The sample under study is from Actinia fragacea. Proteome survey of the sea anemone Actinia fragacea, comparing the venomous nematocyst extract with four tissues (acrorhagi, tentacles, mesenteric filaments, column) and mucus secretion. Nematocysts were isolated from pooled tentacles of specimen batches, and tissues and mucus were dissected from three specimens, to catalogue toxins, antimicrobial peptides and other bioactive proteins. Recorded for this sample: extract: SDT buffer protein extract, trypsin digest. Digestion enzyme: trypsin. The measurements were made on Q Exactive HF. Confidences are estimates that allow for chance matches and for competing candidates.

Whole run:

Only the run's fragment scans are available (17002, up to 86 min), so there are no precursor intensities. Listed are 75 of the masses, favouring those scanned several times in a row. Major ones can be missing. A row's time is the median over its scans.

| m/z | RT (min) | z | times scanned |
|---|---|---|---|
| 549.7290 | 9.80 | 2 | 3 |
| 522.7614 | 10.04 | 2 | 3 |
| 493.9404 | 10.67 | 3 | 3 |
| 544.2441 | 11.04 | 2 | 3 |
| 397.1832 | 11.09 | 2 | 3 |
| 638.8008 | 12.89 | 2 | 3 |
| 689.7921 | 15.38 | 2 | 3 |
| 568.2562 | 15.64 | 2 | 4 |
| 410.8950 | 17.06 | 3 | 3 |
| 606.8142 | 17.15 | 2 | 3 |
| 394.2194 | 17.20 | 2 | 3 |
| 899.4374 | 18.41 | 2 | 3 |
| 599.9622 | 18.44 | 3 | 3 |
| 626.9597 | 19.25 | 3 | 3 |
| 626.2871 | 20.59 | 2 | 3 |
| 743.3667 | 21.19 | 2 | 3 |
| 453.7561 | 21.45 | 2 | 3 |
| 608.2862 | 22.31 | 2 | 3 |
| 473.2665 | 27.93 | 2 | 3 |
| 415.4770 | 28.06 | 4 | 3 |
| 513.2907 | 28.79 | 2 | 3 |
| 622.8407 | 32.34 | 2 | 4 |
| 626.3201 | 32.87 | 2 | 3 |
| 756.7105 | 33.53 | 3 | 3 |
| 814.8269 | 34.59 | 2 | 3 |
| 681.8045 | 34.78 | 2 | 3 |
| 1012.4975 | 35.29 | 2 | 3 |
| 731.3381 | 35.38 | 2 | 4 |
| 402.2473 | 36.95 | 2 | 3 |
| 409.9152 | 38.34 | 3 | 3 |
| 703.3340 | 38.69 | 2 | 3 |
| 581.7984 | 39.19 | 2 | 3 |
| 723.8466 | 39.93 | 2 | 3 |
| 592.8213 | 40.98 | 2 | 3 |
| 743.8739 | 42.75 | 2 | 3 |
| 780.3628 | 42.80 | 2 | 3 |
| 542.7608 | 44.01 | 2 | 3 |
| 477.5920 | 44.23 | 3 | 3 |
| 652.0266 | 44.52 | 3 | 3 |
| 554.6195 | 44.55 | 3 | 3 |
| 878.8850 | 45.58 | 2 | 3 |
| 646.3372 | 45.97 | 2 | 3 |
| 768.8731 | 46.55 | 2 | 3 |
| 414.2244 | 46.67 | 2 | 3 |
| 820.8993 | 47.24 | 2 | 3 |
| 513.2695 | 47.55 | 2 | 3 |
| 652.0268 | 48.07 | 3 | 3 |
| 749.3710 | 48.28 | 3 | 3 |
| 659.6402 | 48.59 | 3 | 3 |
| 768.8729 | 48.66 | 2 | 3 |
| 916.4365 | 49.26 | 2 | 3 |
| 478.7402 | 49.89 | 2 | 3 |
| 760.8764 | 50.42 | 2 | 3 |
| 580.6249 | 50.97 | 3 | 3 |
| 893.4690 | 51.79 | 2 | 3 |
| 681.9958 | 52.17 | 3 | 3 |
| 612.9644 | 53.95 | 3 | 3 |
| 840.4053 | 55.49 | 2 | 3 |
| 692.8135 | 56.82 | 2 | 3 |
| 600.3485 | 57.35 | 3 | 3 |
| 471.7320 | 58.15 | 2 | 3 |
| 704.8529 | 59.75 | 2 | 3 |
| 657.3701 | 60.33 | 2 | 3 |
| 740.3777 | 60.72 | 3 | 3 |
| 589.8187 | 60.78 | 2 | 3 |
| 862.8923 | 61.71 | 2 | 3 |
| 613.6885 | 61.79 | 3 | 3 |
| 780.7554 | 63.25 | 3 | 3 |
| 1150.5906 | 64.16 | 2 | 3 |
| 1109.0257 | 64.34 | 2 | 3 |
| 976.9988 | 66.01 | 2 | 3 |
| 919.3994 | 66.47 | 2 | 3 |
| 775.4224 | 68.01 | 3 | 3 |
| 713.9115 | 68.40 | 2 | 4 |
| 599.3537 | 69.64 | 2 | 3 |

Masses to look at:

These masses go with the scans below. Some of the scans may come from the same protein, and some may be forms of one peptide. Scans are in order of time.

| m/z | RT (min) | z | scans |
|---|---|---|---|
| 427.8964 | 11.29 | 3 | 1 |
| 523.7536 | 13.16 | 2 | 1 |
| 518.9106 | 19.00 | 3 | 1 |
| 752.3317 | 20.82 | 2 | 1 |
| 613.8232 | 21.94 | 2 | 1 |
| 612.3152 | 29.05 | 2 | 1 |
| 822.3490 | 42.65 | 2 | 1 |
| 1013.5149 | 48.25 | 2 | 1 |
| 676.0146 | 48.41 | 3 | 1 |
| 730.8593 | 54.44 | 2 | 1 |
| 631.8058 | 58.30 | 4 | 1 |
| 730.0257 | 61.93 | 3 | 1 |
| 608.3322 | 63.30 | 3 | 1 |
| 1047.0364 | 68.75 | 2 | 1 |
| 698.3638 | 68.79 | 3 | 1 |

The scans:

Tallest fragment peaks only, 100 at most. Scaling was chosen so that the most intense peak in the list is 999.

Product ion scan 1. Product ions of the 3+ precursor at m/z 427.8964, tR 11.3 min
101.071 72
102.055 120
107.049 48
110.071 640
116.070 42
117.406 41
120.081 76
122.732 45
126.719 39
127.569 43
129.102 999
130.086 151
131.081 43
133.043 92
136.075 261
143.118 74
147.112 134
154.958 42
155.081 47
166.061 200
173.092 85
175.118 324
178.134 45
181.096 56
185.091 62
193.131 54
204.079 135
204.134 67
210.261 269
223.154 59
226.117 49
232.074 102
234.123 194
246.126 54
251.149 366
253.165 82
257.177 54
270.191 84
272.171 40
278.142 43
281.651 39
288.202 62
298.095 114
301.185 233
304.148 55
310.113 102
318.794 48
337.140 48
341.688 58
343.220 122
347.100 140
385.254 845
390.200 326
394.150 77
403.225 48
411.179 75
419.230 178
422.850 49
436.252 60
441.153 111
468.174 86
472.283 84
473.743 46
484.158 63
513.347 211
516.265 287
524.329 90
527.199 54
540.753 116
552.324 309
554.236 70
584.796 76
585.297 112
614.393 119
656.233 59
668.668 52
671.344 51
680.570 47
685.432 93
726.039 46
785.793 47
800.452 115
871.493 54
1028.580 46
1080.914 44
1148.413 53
Rank 1: LHC[+57.0215]ADATKPLR (0.99)
Source protein: Talin-2-like (LOC116304195, A0A6P8IU60, Actinia tenebrosa)
Ions assigned:
imm. H 110.071
imm. C(cam) 133.043
y1 175.118
y3 2+ 193.131
a2 223.154
b2 251.149
y4 2+ 257.177
y2-H2O 270.191
y2 288.202
int ATK 301.185
y6 2+ 343.220
int C[+57.0215]AD 347.100
y3 385.254
y10 3+ 390.200
b3 411.179
y8 2+ 436.252
int HC[+57.0215]AD 484.158
y4 513.347
y9 2+ 516.265
y10 2+ 584.796
y5 614.393
y6 685.432
y7 800.452
y8 871.493

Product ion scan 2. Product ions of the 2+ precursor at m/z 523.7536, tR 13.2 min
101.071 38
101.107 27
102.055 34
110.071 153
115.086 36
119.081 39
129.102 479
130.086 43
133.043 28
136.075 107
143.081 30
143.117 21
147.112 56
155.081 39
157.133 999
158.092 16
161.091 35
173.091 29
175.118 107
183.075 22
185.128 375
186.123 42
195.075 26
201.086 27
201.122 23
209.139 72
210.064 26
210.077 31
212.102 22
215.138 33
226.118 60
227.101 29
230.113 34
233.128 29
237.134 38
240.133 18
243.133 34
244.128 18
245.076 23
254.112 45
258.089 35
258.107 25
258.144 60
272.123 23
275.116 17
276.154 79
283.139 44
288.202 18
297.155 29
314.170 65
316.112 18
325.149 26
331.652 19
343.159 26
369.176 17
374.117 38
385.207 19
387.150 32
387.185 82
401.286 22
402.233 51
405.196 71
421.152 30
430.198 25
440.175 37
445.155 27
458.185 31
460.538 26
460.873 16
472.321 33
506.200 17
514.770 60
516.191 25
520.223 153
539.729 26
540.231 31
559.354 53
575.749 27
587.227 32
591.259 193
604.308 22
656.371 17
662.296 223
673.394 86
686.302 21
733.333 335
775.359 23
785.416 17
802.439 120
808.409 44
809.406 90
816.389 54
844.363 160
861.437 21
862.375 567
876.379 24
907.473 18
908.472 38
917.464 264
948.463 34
Rank 1: AIEAAADEEK (0.99)
Source protein: Talin-2-like (LOC116304195, A0A6P8IU60, Actinia tenebrosa)
Ions assigned:
imm. K 101.107
imm. E 102.055
int AA-CO 115.086
y1-H2O 129.102
y1-NH3 130.086
int AA 143.081
y1 147.112
a2 157.133
int EA-CO 173.091
int EA-H2O 183.075
b2 185.128
int EA 201.086
int IE-CO 215.138
int IE 243.133
int DE 245.076
int EAA-H2O 254.112
int AAD 258.107
y2-H2O 258.144
int EAA 272.123
y2 276.154
b3 314.170
int ADE 316.112
y6 2+ 331.652
int EAAA 343.159
int DEE 374.117
b4 385.207
int AADE 387.150
y3-H2O 387.185
y3 405.196
int ADEE 445.155
y4 520.223
y5 591.259
y6 662.296
y7 733.333
y8-H2O 844.363
y8 862.375

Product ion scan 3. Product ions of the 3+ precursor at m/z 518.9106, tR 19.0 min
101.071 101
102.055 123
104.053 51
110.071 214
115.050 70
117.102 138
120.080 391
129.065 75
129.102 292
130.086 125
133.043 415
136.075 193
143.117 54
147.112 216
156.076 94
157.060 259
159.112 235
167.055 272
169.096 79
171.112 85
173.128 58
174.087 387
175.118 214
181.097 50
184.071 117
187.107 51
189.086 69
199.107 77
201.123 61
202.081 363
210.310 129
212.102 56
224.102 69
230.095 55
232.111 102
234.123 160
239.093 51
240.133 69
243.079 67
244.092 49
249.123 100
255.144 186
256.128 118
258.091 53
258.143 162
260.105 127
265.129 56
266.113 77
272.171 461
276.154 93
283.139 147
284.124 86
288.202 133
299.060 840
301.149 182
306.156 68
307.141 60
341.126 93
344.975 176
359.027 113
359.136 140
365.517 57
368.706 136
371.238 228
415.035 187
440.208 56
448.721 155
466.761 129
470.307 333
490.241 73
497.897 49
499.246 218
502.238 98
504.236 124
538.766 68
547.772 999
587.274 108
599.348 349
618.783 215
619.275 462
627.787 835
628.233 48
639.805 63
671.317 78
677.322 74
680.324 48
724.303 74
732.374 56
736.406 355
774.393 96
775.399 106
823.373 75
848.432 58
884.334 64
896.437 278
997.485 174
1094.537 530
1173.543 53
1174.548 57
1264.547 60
Rank 1: NSVC[+57.0215]PTC[+57.0215]HEVVPR (0.99)
Source protein: E3 ubiquitin-protein ligase (LOC116300628, A0A6P8IF89, Actinia tenebrosa)
Ions assigned:
imm. E 102.055
imm. H 110.071
imm. C(cam) 133.043
int SV-CO 159.112
int SV-H2O 169.096
int PT-CO 171.112
a2 174.087
y1 175.118
int PT-H2O 181.097
b2-H2O 184.071
int SV 187.107
int PT 199.107
b2 202.081
int C[+57.0215]P-CO 230.095
int VC[+57.0215]-CO 232.111
y2-NH3 255.144
int C[+57.0215]P 258.091
int VC[+57.0215] 260.105
y2 272.171
b3-H2O 283.139
b3-NH3 284.124
b3 301.149
int C[+57.0215]PT-H2O 341.126
int C[+57.0215]PT 359.136
y6 2+ 368.706
y3 371.238
y7-NH3 2+ 440.208
y7 2+ 448.721
y4 470.307
y8-H2O 2+ 490.241
y8 2+ 499.246
y9-H2O 2+ 538.766
y9 2+ 547.772
y5 599.348
y10-H2O 2+ 618.783
y10-NH3 2+ 619.275
y10 2+ 627.787
y11 2+ 677.322
int PTC[+57.0215]HEV 724.303
y6 736.406
y7 896.437
y8 997.485
y9 1094.537

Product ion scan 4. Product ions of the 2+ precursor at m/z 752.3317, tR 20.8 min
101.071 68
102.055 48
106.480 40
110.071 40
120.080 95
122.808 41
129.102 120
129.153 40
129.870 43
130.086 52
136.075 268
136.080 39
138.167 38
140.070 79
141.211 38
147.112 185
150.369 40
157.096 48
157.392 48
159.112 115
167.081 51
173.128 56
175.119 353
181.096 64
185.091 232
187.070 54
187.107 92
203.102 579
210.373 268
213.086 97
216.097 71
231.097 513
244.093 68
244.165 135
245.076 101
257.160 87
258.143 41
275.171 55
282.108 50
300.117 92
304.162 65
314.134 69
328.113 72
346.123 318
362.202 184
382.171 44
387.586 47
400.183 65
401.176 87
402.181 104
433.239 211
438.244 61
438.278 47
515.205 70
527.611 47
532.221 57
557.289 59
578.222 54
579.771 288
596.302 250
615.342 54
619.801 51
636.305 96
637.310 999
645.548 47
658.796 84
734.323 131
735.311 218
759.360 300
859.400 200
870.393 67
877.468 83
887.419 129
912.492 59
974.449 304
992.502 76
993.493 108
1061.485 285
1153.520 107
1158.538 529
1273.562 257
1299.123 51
Rank 1: TEDPSSQYYASQK (0.99)
Source protein: Endoplasmin-like (LOC116304863, A0A6P8IX34, Actinia tenebrosa)
Ions assigned:
imm. Q 101.071
imm. E 102.055
y1-H2O 129.102
y1-NH3 130.086
imm. Y 136.075
y1 147.112
int PS-CO 157.096
int PS-H2O 167.081
int PS 185.091
a2 203.102
b2-H2O 213.086
int SQ 216.097
b2 231.097
int ED 245.076
y2-H2O 257.160
y2-NH3 258.143
y2 275.171
int DPS-H2O 282.108
int DPS 300.117
b3-H2O 328.113
b3 346.123
y3 362.202
int PSSQ 400.183
y4 433.239
y10 2+ 579.771
y5 596.302
y6 759.360
y7-NH3 870.393
y7 887.419
y8 974.449
y9 1061.485
y10 1158.538
y11 1273.562

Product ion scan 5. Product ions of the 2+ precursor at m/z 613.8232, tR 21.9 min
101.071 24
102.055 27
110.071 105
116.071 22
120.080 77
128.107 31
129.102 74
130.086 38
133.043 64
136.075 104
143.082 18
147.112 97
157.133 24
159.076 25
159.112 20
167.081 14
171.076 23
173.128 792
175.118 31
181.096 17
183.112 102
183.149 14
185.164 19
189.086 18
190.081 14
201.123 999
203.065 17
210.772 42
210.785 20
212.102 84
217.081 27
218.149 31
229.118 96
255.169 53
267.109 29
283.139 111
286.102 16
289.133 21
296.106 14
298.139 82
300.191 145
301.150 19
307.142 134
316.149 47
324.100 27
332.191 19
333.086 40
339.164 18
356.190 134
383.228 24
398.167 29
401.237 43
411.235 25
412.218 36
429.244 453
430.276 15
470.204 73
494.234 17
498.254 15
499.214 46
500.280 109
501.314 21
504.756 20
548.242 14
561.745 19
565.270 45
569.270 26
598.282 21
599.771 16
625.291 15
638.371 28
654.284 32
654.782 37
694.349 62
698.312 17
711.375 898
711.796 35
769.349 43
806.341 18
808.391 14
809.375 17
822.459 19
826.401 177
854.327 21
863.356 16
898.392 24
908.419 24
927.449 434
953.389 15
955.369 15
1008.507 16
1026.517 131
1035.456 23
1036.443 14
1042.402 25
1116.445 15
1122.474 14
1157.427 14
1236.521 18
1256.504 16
Rank 1: SLVTDPNAPNAK (0.99)
Source protein: Talin-2-like (LOC116304195, A0A6P8IU60, Actinia tenebrosa)
Ions assigned:
y1-H2O 129.102
y1-NH3 130.086
y1 147.112
a2 173.128
b2-H2O 183.112
int TD-CO 189.086
b2 201.123
int PN 212.102
int TD 217.081
y2 218.149
int PNA 283.139
int VTD-H2O 298.139
b3 300.191
int VTD 316.149
y3 332.191
y7 2+ 356.190
b4-H2O 383.228
int DPNA 398.167
b4 401.237
y4-H2O 411.235
y4-NH3 412.218
y4 429.244
int PNAPN 494.234
b5-H2O 498.254
y5 500.280
y10-H2O 2+ 504.756
int PNAPNA 565.270
y7-NH3 694.349
y7 711.375
y8-H2O 808.391
y8-NH3 809.375
y8 826.401
y9 927.449
y10-H2O 1008.507
y10 1026.517

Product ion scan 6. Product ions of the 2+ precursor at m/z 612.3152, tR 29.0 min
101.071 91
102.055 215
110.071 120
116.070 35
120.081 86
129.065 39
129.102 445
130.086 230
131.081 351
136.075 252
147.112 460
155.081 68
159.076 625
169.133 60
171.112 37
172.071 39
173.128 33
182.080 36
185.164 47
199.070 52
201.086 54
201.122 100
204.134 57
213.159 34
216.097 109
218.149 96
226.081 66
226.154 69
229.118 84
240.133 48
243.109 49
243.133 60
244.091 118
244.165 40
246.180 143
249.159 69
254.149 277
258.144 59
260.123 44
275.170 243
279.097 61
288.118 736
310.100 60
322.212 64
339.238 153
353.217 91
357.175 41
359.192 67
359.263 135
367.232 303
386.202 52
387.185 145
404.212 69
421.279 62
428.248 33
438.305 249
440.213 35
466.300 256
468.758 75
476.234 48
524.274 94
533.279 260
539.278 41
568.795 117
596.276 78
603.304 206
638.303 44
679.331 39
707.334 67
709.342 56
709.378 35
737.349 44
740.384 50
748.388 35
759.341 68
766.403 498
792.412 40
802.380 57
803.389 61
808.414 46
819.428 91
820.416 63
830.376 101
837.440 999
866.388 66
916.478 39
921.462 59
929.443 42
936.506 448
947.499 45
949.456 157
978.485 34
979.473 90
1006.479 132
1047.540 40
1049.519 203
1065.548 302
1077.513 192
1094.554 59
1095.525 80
Rank 1: SAEVAGAVIEGAK plus a sodium ion in place of a proton (+21.982 Da), site not determined (0.90)
Source protein: DELTA-actitoxin-Afr1b (P0DUW8, Actinia fragacea)
Ions assigned:
int AG-CO 101.071
imm. E 102.055
int AG 129.065
y1-H2O 129.102
y1-NH3 130.086
a2 131.081
y1 147.112
b2 159.076
int VA 171.112
int VI-CO 185.164
int AE 201.086
y2-NH3 201.122
int VI 213.159
y2 218.149
int EV 229.118
y3-NH3 258.144
a3 260.123
y3 275.170
b3 288.118
int EVAG 357.175
a4 359.192
b4 387.185
b5-H2O 440.213
y10 2+ 468.758
y11-H2O 2+ 524.274
y11 2+ 533.279
y5 539.278
y12 2+ 568.795
parent-H2O 2+ 603.304
y7 709.378
y8-H2O 748.388
y8 766.403
y9-H2O 819.428
y9-NH3 820.416
y9 837.440
a10 921.462
y10 936.506
b10 949.456
a11 978.485
b11 1006.479
y11-H2O 1047.540
a12 1049.519
y11 1065.548
b12 1077.513

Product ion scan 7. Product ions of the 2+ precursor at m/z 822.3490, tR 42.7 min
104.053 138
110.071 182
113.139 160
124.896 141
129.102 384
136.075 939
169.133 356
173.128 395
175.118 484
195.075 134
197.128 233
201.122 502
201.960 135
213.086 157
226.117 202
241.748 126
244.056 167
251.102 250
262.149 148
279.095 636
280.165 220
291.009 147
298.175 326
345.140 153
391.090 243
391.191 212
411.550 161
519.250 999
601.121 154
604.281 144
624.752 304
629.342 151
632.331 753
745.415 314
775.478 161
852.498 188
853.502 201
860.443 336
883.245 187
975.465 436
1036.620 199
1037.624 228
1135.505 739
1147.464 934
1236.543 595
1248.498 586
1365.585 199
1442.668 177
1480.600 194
Rank 1: YDETC[+57.0215]DDILGATDR (0.99)
Source protein: Talin-2-like (LOC116304195, A0A6P8IU60, Actinia tenebrosa)
Ions assigned:
imm. Y 136.075
y1 175.118
a2 251.102
b2 279.095
int GATD 345.140
int C[+57.0215]DD 391.090
y3 391.191
y5 519.250
y6 632.331
y7 745.415
y8 860.443
y9 975.465
y10 1135.505
y11 1236.543
y12 1365.585
y13 1480.600

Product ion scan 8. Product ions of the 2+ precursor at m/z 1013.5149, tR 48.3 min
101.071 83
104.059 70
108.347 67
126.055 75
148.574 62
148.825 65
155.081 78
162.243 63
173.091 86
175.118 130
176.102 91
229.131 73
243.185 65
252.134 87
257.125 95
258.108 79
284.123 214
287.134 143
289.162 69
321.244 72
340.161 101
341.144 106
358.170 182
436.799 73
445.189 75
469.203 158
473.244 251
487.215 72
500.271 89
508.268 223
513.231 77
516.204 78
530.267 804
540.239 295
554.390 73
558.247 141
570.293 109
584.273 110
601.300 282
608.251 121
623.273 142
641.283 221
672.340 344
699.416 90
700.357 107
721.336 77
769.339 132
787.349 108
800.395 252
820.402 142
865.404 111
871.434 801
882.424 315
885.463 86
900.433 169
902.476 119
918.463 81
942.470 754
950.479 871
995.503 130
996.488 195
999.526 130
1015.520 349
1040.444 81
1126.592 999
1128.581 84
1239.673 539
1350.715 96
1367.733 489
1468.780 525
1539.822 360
Rank 1: EATGQATQLIAAAQAAGPSNR (0.99)
Source protein: Talin-2-like (LOC116304195, A0A6P8IU60, Actinia tenebrosa)
Ions assigned:
imm. Q 101.071
int GP 155.081
a2 173.091
y1 175.118
int GQA 257.125
b3-H2O 284.123
int TGQ 287.134
y2 289.162
b4-H2O 341.144
int ATGQ 358.170
b5-H2O 469.203
y4 473.244
b5 487.215
y5 530.267
b6-H2O 540.239
b6 558.247
y6-NH3 584.273
y6 601.300
b7-H2O 641.283
y7 672.340
b8-H2O 769.339
b8 787.349
y8 800.395
y9 871.434
b9-H2O 882.424
b9 900.433
y10 942.470
b10-H2O 995.503
b10-NH3 996.488
y12 1126.592
y13 1239.673
y14-NH3 1350.715
y14 1367.733
y15 1468.780
y16 1539.822

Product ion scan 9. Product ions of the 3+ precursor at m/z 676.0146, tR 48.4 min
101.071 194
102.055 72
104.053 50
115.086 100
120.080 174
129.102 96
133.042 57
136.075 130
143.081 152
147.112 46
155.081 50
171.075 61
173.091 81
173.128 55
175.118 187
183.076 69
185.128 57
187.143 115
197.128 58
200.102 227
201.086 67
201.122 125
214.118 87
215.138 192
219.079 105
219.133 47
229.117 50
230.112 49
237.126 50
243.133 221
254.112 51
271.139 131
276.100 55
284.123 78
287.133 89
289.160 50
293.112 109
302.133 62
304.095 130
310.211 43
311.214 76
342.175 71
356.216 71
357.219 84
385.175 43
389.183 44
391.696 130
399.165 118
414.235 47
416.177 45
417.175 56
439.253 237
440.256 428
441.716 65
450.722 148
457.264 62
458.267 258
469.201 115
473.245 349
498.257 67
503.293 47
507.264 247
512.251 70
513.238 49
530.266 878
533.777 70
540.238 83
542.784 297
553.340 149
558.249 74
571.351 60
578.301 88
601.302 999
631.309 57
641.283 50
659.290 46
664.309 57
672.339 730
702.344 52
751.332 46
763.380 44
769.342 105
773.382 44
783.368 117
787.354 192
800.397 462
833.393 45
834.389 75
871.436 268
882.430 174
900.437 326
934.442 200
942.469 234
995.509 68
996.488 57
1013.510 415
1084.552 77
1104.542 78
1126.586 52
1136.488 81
The same neutral mass as scan 8, at another charge and at about the same time. Shared peaks include that scan's y4, y5, y6, y7, y8, y9, y10 and y12.
Rank 1: EATGQATQLIAAAQAAGPSNR (0.99)
Source protein: Talin-2-like (LOC116304195, A0A6P8IU60, Actinia tenebrosa)
Ions assigned:
imm. Q 101.071
a1 102.055
int AA-CO 115.086
int AA 143.081
int GP 155.081
a2 173.091
y1 175.118
b2-H2O 183.076
int IA 185.128
int QA 200.102
b2 201.086
int AAA 214.118
int TQ 230.112
y4 2+ 237.126
int AAQ 271.139
b3-H2O 284.123
int TGQ 287.133
y2 289.160
b3 302.133
int AAAQ 342.175
y8-H2O 2+ 391.696
int ATQL 414.235
b5-H2O 469.201
y4 473.245
y11-H2O 2+ 498.257
y5-H2O 512.251
y5-NH3 513.238
y5 530.266
b6-H2O 540.238
b6 558.249
y6 601.302
b7-H2O 641.283
b7 659.290
y7 672.339
b8-H2O 769.342
y8-NH3 783.368
b8 787.354
y8 800.397
y9 871.436
b9-H2O 882.430
b9 900.437
y10 942.469
b10-H2O 995.509
b10-NH3 996.488
parent 2+ 1013.510
b11 1084.552
y12 1126.586

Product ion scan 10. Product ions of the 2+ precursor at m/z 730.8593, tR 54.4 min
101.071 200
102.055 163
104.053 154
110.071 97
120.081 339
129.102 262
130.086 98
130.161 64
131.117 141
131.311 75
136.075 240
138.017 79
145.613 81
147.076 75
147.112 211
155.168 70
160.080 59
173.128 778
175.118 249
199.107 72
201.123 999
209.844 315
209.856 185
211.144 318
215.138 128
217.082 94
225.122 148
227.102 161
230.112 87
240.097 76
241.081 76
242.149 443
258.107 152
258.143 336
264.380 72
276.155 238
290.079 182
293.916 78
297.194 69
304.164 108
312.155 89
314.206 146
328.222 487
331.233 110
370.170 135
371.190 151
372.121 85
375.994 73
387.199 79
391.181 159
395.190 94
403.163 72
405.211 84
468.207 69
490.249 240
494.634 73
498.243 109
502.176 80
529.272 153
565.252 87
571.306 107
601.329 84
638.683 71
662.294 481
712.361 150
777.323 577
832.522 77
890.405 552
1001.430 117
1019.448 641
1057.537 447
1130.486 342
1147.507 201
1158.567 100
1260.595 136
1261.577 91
Rank 1: SLLQEIDGDVDEK (0.99)
Source protein: Uncharacterized protein LOC116301912 (LOC116301912, A0A6P8IJM4, Actinia tenebrosa)
Ions assigned:
imm. Q 101.071
imm. E 102.055
y1-H2O 129.102
y1-NH3 130.086
y1 147.112
a2 173.128
b2 201.123
int QE-CO 230.112
int QE-H2O 240.097
int LQ 242.149
int QE 258.107
y2-H2O 258.143
y2 276.155
b3 314.206
int LQE 371.190
y3 391.181
y4 490.249
y10-H2O 2+ 565.252
b5 571.306
y6 662.294
y7 777.323
y8 890.405
y9-H2O 1001.430
y9 1019.448
y10-NH3 1130.486
y10 1147.507
y11 1260.595

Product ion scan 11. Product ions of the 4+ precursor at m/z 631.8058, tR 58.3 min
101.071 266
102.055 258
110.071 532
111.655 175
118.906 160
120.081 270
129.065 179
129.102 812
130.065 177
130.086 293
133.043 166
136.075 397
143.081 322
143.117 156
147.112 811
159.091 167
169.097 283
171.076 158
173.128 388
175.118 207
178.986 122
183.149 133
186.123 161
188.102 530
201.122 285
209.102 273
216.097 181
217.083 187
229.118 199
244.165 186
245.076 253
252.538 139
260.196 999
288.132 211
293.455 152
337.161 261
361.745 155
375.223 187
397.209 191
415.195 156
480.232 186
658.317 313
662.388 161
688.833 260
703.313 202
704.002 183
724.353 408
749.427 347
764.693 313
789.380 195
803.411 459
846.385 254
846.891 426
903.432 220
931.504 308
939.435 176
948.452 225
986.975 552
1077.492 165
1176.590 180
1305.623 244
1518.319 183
Rank 1: NTQAHPAIDEAAENMKDAIEDLK (0.99)
Source protein: Talin-2-like (LOC116304195, A0A6P8IU60, Actinia tenebrosa)
Ions assigned:
imm. Q 101.071
imm. E 102.055
imm. H 110.071
y1-H2O 129.102
y1-NH3 130.086
int AA 143.081
y1 147.112
int PA 169.097
a2 188.102
int ID-CO 201.122
int AH 209.102
b2 216.097
int DE-CO 217.083
int ID 229.118
int DE 245.076
y2 260.196
int QAH 337.161
y3 375.223
int PAID 397.209
b4 415.195
y18 3+ 658.317
y12 2+ 688.833
b7-NH3 703.313
y19 3+ 704.002
y13 2+ 724.353
y7 803.411
y15 2+ 846.385
y15 2+ iso1 846.891
y8 931.504
b9 948.452
y18 2+ 986.975
b10 1077.492
y10 1176.590
y11 1305.623

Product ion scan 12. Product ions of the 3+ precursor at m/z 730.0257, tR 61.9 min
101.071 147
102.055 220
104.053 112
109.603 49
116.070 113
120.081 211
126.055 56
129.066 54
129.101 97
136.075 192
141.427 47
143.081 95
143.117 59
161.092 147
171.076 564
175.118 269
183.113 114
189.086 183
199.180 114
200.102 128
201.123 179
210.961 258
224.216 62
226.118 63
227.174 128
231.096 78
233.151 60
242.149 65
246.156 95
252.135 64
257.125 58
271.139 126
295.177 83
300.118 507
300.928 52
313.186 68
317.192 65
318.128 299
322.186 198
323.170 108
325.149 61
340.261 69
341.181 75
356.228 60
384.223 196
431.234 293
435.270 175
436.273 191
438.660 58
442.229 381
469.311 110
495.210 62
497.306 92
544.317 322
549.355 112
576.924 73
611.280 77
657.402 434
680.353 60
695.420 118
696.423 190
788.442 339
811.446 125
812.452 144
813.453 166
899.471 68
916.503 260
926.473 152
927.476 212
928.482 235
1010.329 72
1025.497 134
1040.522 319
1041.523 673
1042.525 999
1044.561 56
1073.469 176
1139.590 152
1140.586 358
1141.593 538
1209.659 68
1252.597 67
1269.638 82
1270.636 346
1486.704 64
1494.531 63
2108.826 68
Rank 1: LGAAALGSDDSDAQQMLLNAAR (0.99)
Source protein: Talin-2-like (LOC116304195, A0A6P8IU60, Actinia tenebrosa)
Ions assigned:
imm. Q 101.071
imm. M 104.053
a2 143.117
y1 175.118
int GAA 200.102
b3 242.149
y2 246.156
int NAA 257.125
int GAAA 271.139
b4-H2O 295.177
b4 313.186
y3 317.192
a5 356.228
b5 384.223
y4 431.234
a6 469.311
b6 497.306
y5 544.317
y6 657.402
y7 788.442
y8-NH3 899.471
y8 916.503
y9 1044.561
b12 1073.469

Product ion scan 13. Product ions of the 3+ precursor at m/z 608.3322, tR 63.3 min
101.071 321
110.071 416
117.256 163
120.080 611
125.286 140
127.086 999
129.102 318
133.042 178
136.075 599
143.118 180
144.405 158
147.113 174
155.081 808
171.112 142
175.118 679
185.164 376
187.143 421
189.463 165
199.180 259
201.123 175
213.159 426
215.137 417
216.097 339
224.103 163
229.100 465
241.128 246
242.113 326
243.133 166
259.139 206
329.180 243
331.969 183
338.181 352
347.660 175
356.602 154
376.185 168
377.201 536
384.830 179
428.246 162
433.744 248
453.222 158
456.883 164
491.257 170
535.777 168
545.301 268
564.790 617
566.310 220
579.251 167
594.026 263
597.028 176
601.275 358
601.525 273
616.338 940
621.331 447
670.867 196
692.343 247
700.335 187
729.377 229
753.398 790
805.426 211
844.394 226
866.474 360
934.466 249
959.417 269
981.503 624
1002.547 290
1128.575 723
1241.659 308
Rank 1: GPSQIVIFDIHALQER (0.99)
Source protein: Ribose-phosphate pyrophosphokinase 4-like (LOC116308110, A0A6P8J9A0, Actinia tenebrosa)
Ions assigned:
imm. Q 101.071
imm. H 110.071
imm. F 120.080
a2 127.086
b2 155.081
y1 175.118
int IV-CO 185.164
int IV 213.159
int SQ 216.097
b3-H2O 224.103
b3 242.113
int SQI 329.180
int IFD 376.185
y6 2+ 377.201
int SQIV 428.246
y7 2+ 433.744
y8 2+ 491.257
y4 545.301
y9 2+ 564.790
y5 616.338
y10 2+ 621.331
y11 2+ 670.867
y6 753.398
y7 866.474
y8 981.503
y9 1128.575
y10 1241.659

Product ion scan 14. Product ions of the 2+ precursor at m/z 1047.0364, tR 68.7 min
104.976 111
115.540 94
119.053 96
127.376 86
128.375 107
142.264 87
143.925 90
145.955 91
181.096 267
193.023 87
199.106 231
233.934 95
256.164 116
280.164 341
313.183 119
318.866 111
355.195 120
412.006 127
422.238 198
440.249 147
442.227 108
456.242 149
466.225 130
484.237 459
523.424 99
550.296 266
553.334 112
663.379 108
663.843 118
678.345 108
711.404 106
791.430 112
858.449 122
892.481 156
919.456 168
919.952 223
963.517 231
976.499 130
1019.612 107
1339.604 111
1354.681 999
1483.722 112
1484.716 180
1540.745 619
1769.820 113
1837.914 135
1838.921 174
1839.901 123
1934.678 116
Rank 1: AALPTVGEPMYATQLANFAK (0.90)
Source protein: Talin-2-like (LOC116304195, A0A6P8IU60, Actinia tenebrosa)
Ions assigned:
b3 256.164
int QLA 313.183
int PTVG 355.195
int PTVGE 484.237
y5 550.296
b6 553.334
y6 663.379
y7 791.430
y8 892.481
y17 2+ 919.456
y17 2+ iso1 919.952
y9 963.517
y12 1354.681
y13 1483.722
y13 iso1 1484.716
y14 1540.745
y17 1837.914
y17 iso1 1838.921

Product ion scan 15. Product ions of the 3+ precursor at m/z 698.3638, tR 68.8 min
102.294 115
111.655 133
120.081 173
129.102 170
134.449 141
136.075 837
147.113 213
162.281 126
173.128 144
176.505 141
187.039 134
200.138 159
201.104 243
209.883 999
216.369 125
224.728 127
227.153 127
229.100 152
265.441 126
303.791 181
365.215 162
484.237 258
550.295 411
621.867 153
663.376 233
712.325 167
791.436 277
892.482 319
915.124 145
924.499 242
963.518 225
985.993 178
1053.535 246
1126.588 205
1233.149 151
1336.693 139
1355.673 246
Same neutral mass as scan 14, in a different charge state and at about the same time. The peaks in common include that scan's y5, y6, y7, y8 and y9.
Rank 1: AALPTVGEPMYATQLANFAK (0.90)
Source protein: Talin-2-like (LOC116304195, A0A6P8IU60, Actinia tenebrosa)
Ions assigned:
imm. F 120.081
y1-H2O 129.102
imm. Y 136.075
y1 147.113
y2-H2O 200.138
y3 365.215
int PTVGE 484.237
y5 550.295
y6 663.376
y7 791.436
y8 892.482
y9 963.518
y10 1126.588

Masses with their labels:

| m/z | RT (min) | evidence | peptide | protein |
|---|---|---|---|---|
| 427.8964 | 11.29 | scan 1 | LHC[+57.0215]ADATKPLR | Talin-2-like (A0A6P8IU60) |
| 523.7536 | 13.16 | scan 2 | AIEAAADEEK | Talin-2-like (A0A6P8IU60) |
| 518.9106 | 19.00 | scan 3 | NSVC[+57.0215]PTC[+57.0215]HEVVPR | E3 ubiquitin-protein ligase (A0A6P8IF89) |
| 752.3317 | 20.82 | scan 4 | TEDPSSQYYASQK | Endoplasmin-like (A0A6P8IX34) |
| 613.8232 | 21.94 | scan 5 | SLVTDPNAPNAK | Talin-2-like (A0A6P8IU60) |
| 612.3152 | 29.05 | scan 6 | SAEVAGAVIEGAK with a sodium ion in place of a proton (+21.982 Da) (unlocalised) | DELTA-actitoxin-Afr1b (P0DUW8) |
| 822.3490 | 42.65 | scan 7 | YDETC[+57.0215]DDILGATDR | Talin-2-like (A0A6P8IU60) |
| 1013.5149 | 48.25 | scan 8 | EATGQATQLIAAAQAAGPSNR | Talin-2-like (A0A6P8IU60) |
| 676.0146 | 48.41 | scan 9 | EATGQATQLIAAAQAAGPSNR | Talin-2-like (A0A6P8IU60) |
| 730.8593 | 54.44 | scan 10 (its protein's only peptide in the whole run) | SLLQEIDGDVDEK | Uncharacterized protein LOC116301912 (A0A6P8IJM4) (rests on one peptide) |
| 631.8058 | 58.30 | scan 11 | NTQAHPAIDEAAENMKDAIEDLK | Talin-2-like (A0A6P8IU60) |
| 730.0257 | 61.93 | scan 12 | LGAAALGSDDSDAQQMLLNAAR | Talin-2-like (A0A6P8IU60) |
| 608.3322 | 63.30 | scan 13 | GPSQIVIFDIHALQER | Ribose-phosphate pyrophosphokinase 4-like (A0A6P8J9A0) |
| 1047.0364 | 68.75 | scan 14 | AALPTVGEPMYATQLANFAK | Talin-2-like (A0A6P8IU60) |
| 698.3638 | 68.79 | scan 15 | AALPTVGEPMYATQLANFAK | Talin-2-like (A0A6P8IU60) |

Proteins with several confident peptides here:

- Scans 1, 2, 5, 7, 8, 9, 11, 12, 14 and 15: 8 peptides of Talin-2-like (LOC116304195, A0A6P8IU60, Actinia tenebrosa). These scans cover residues 820-833, 945-965, 1027-1046, 1087-1096, 1342-1353, 1577-1587, 1809-1831 and 2092-2113 of its 2562 residues.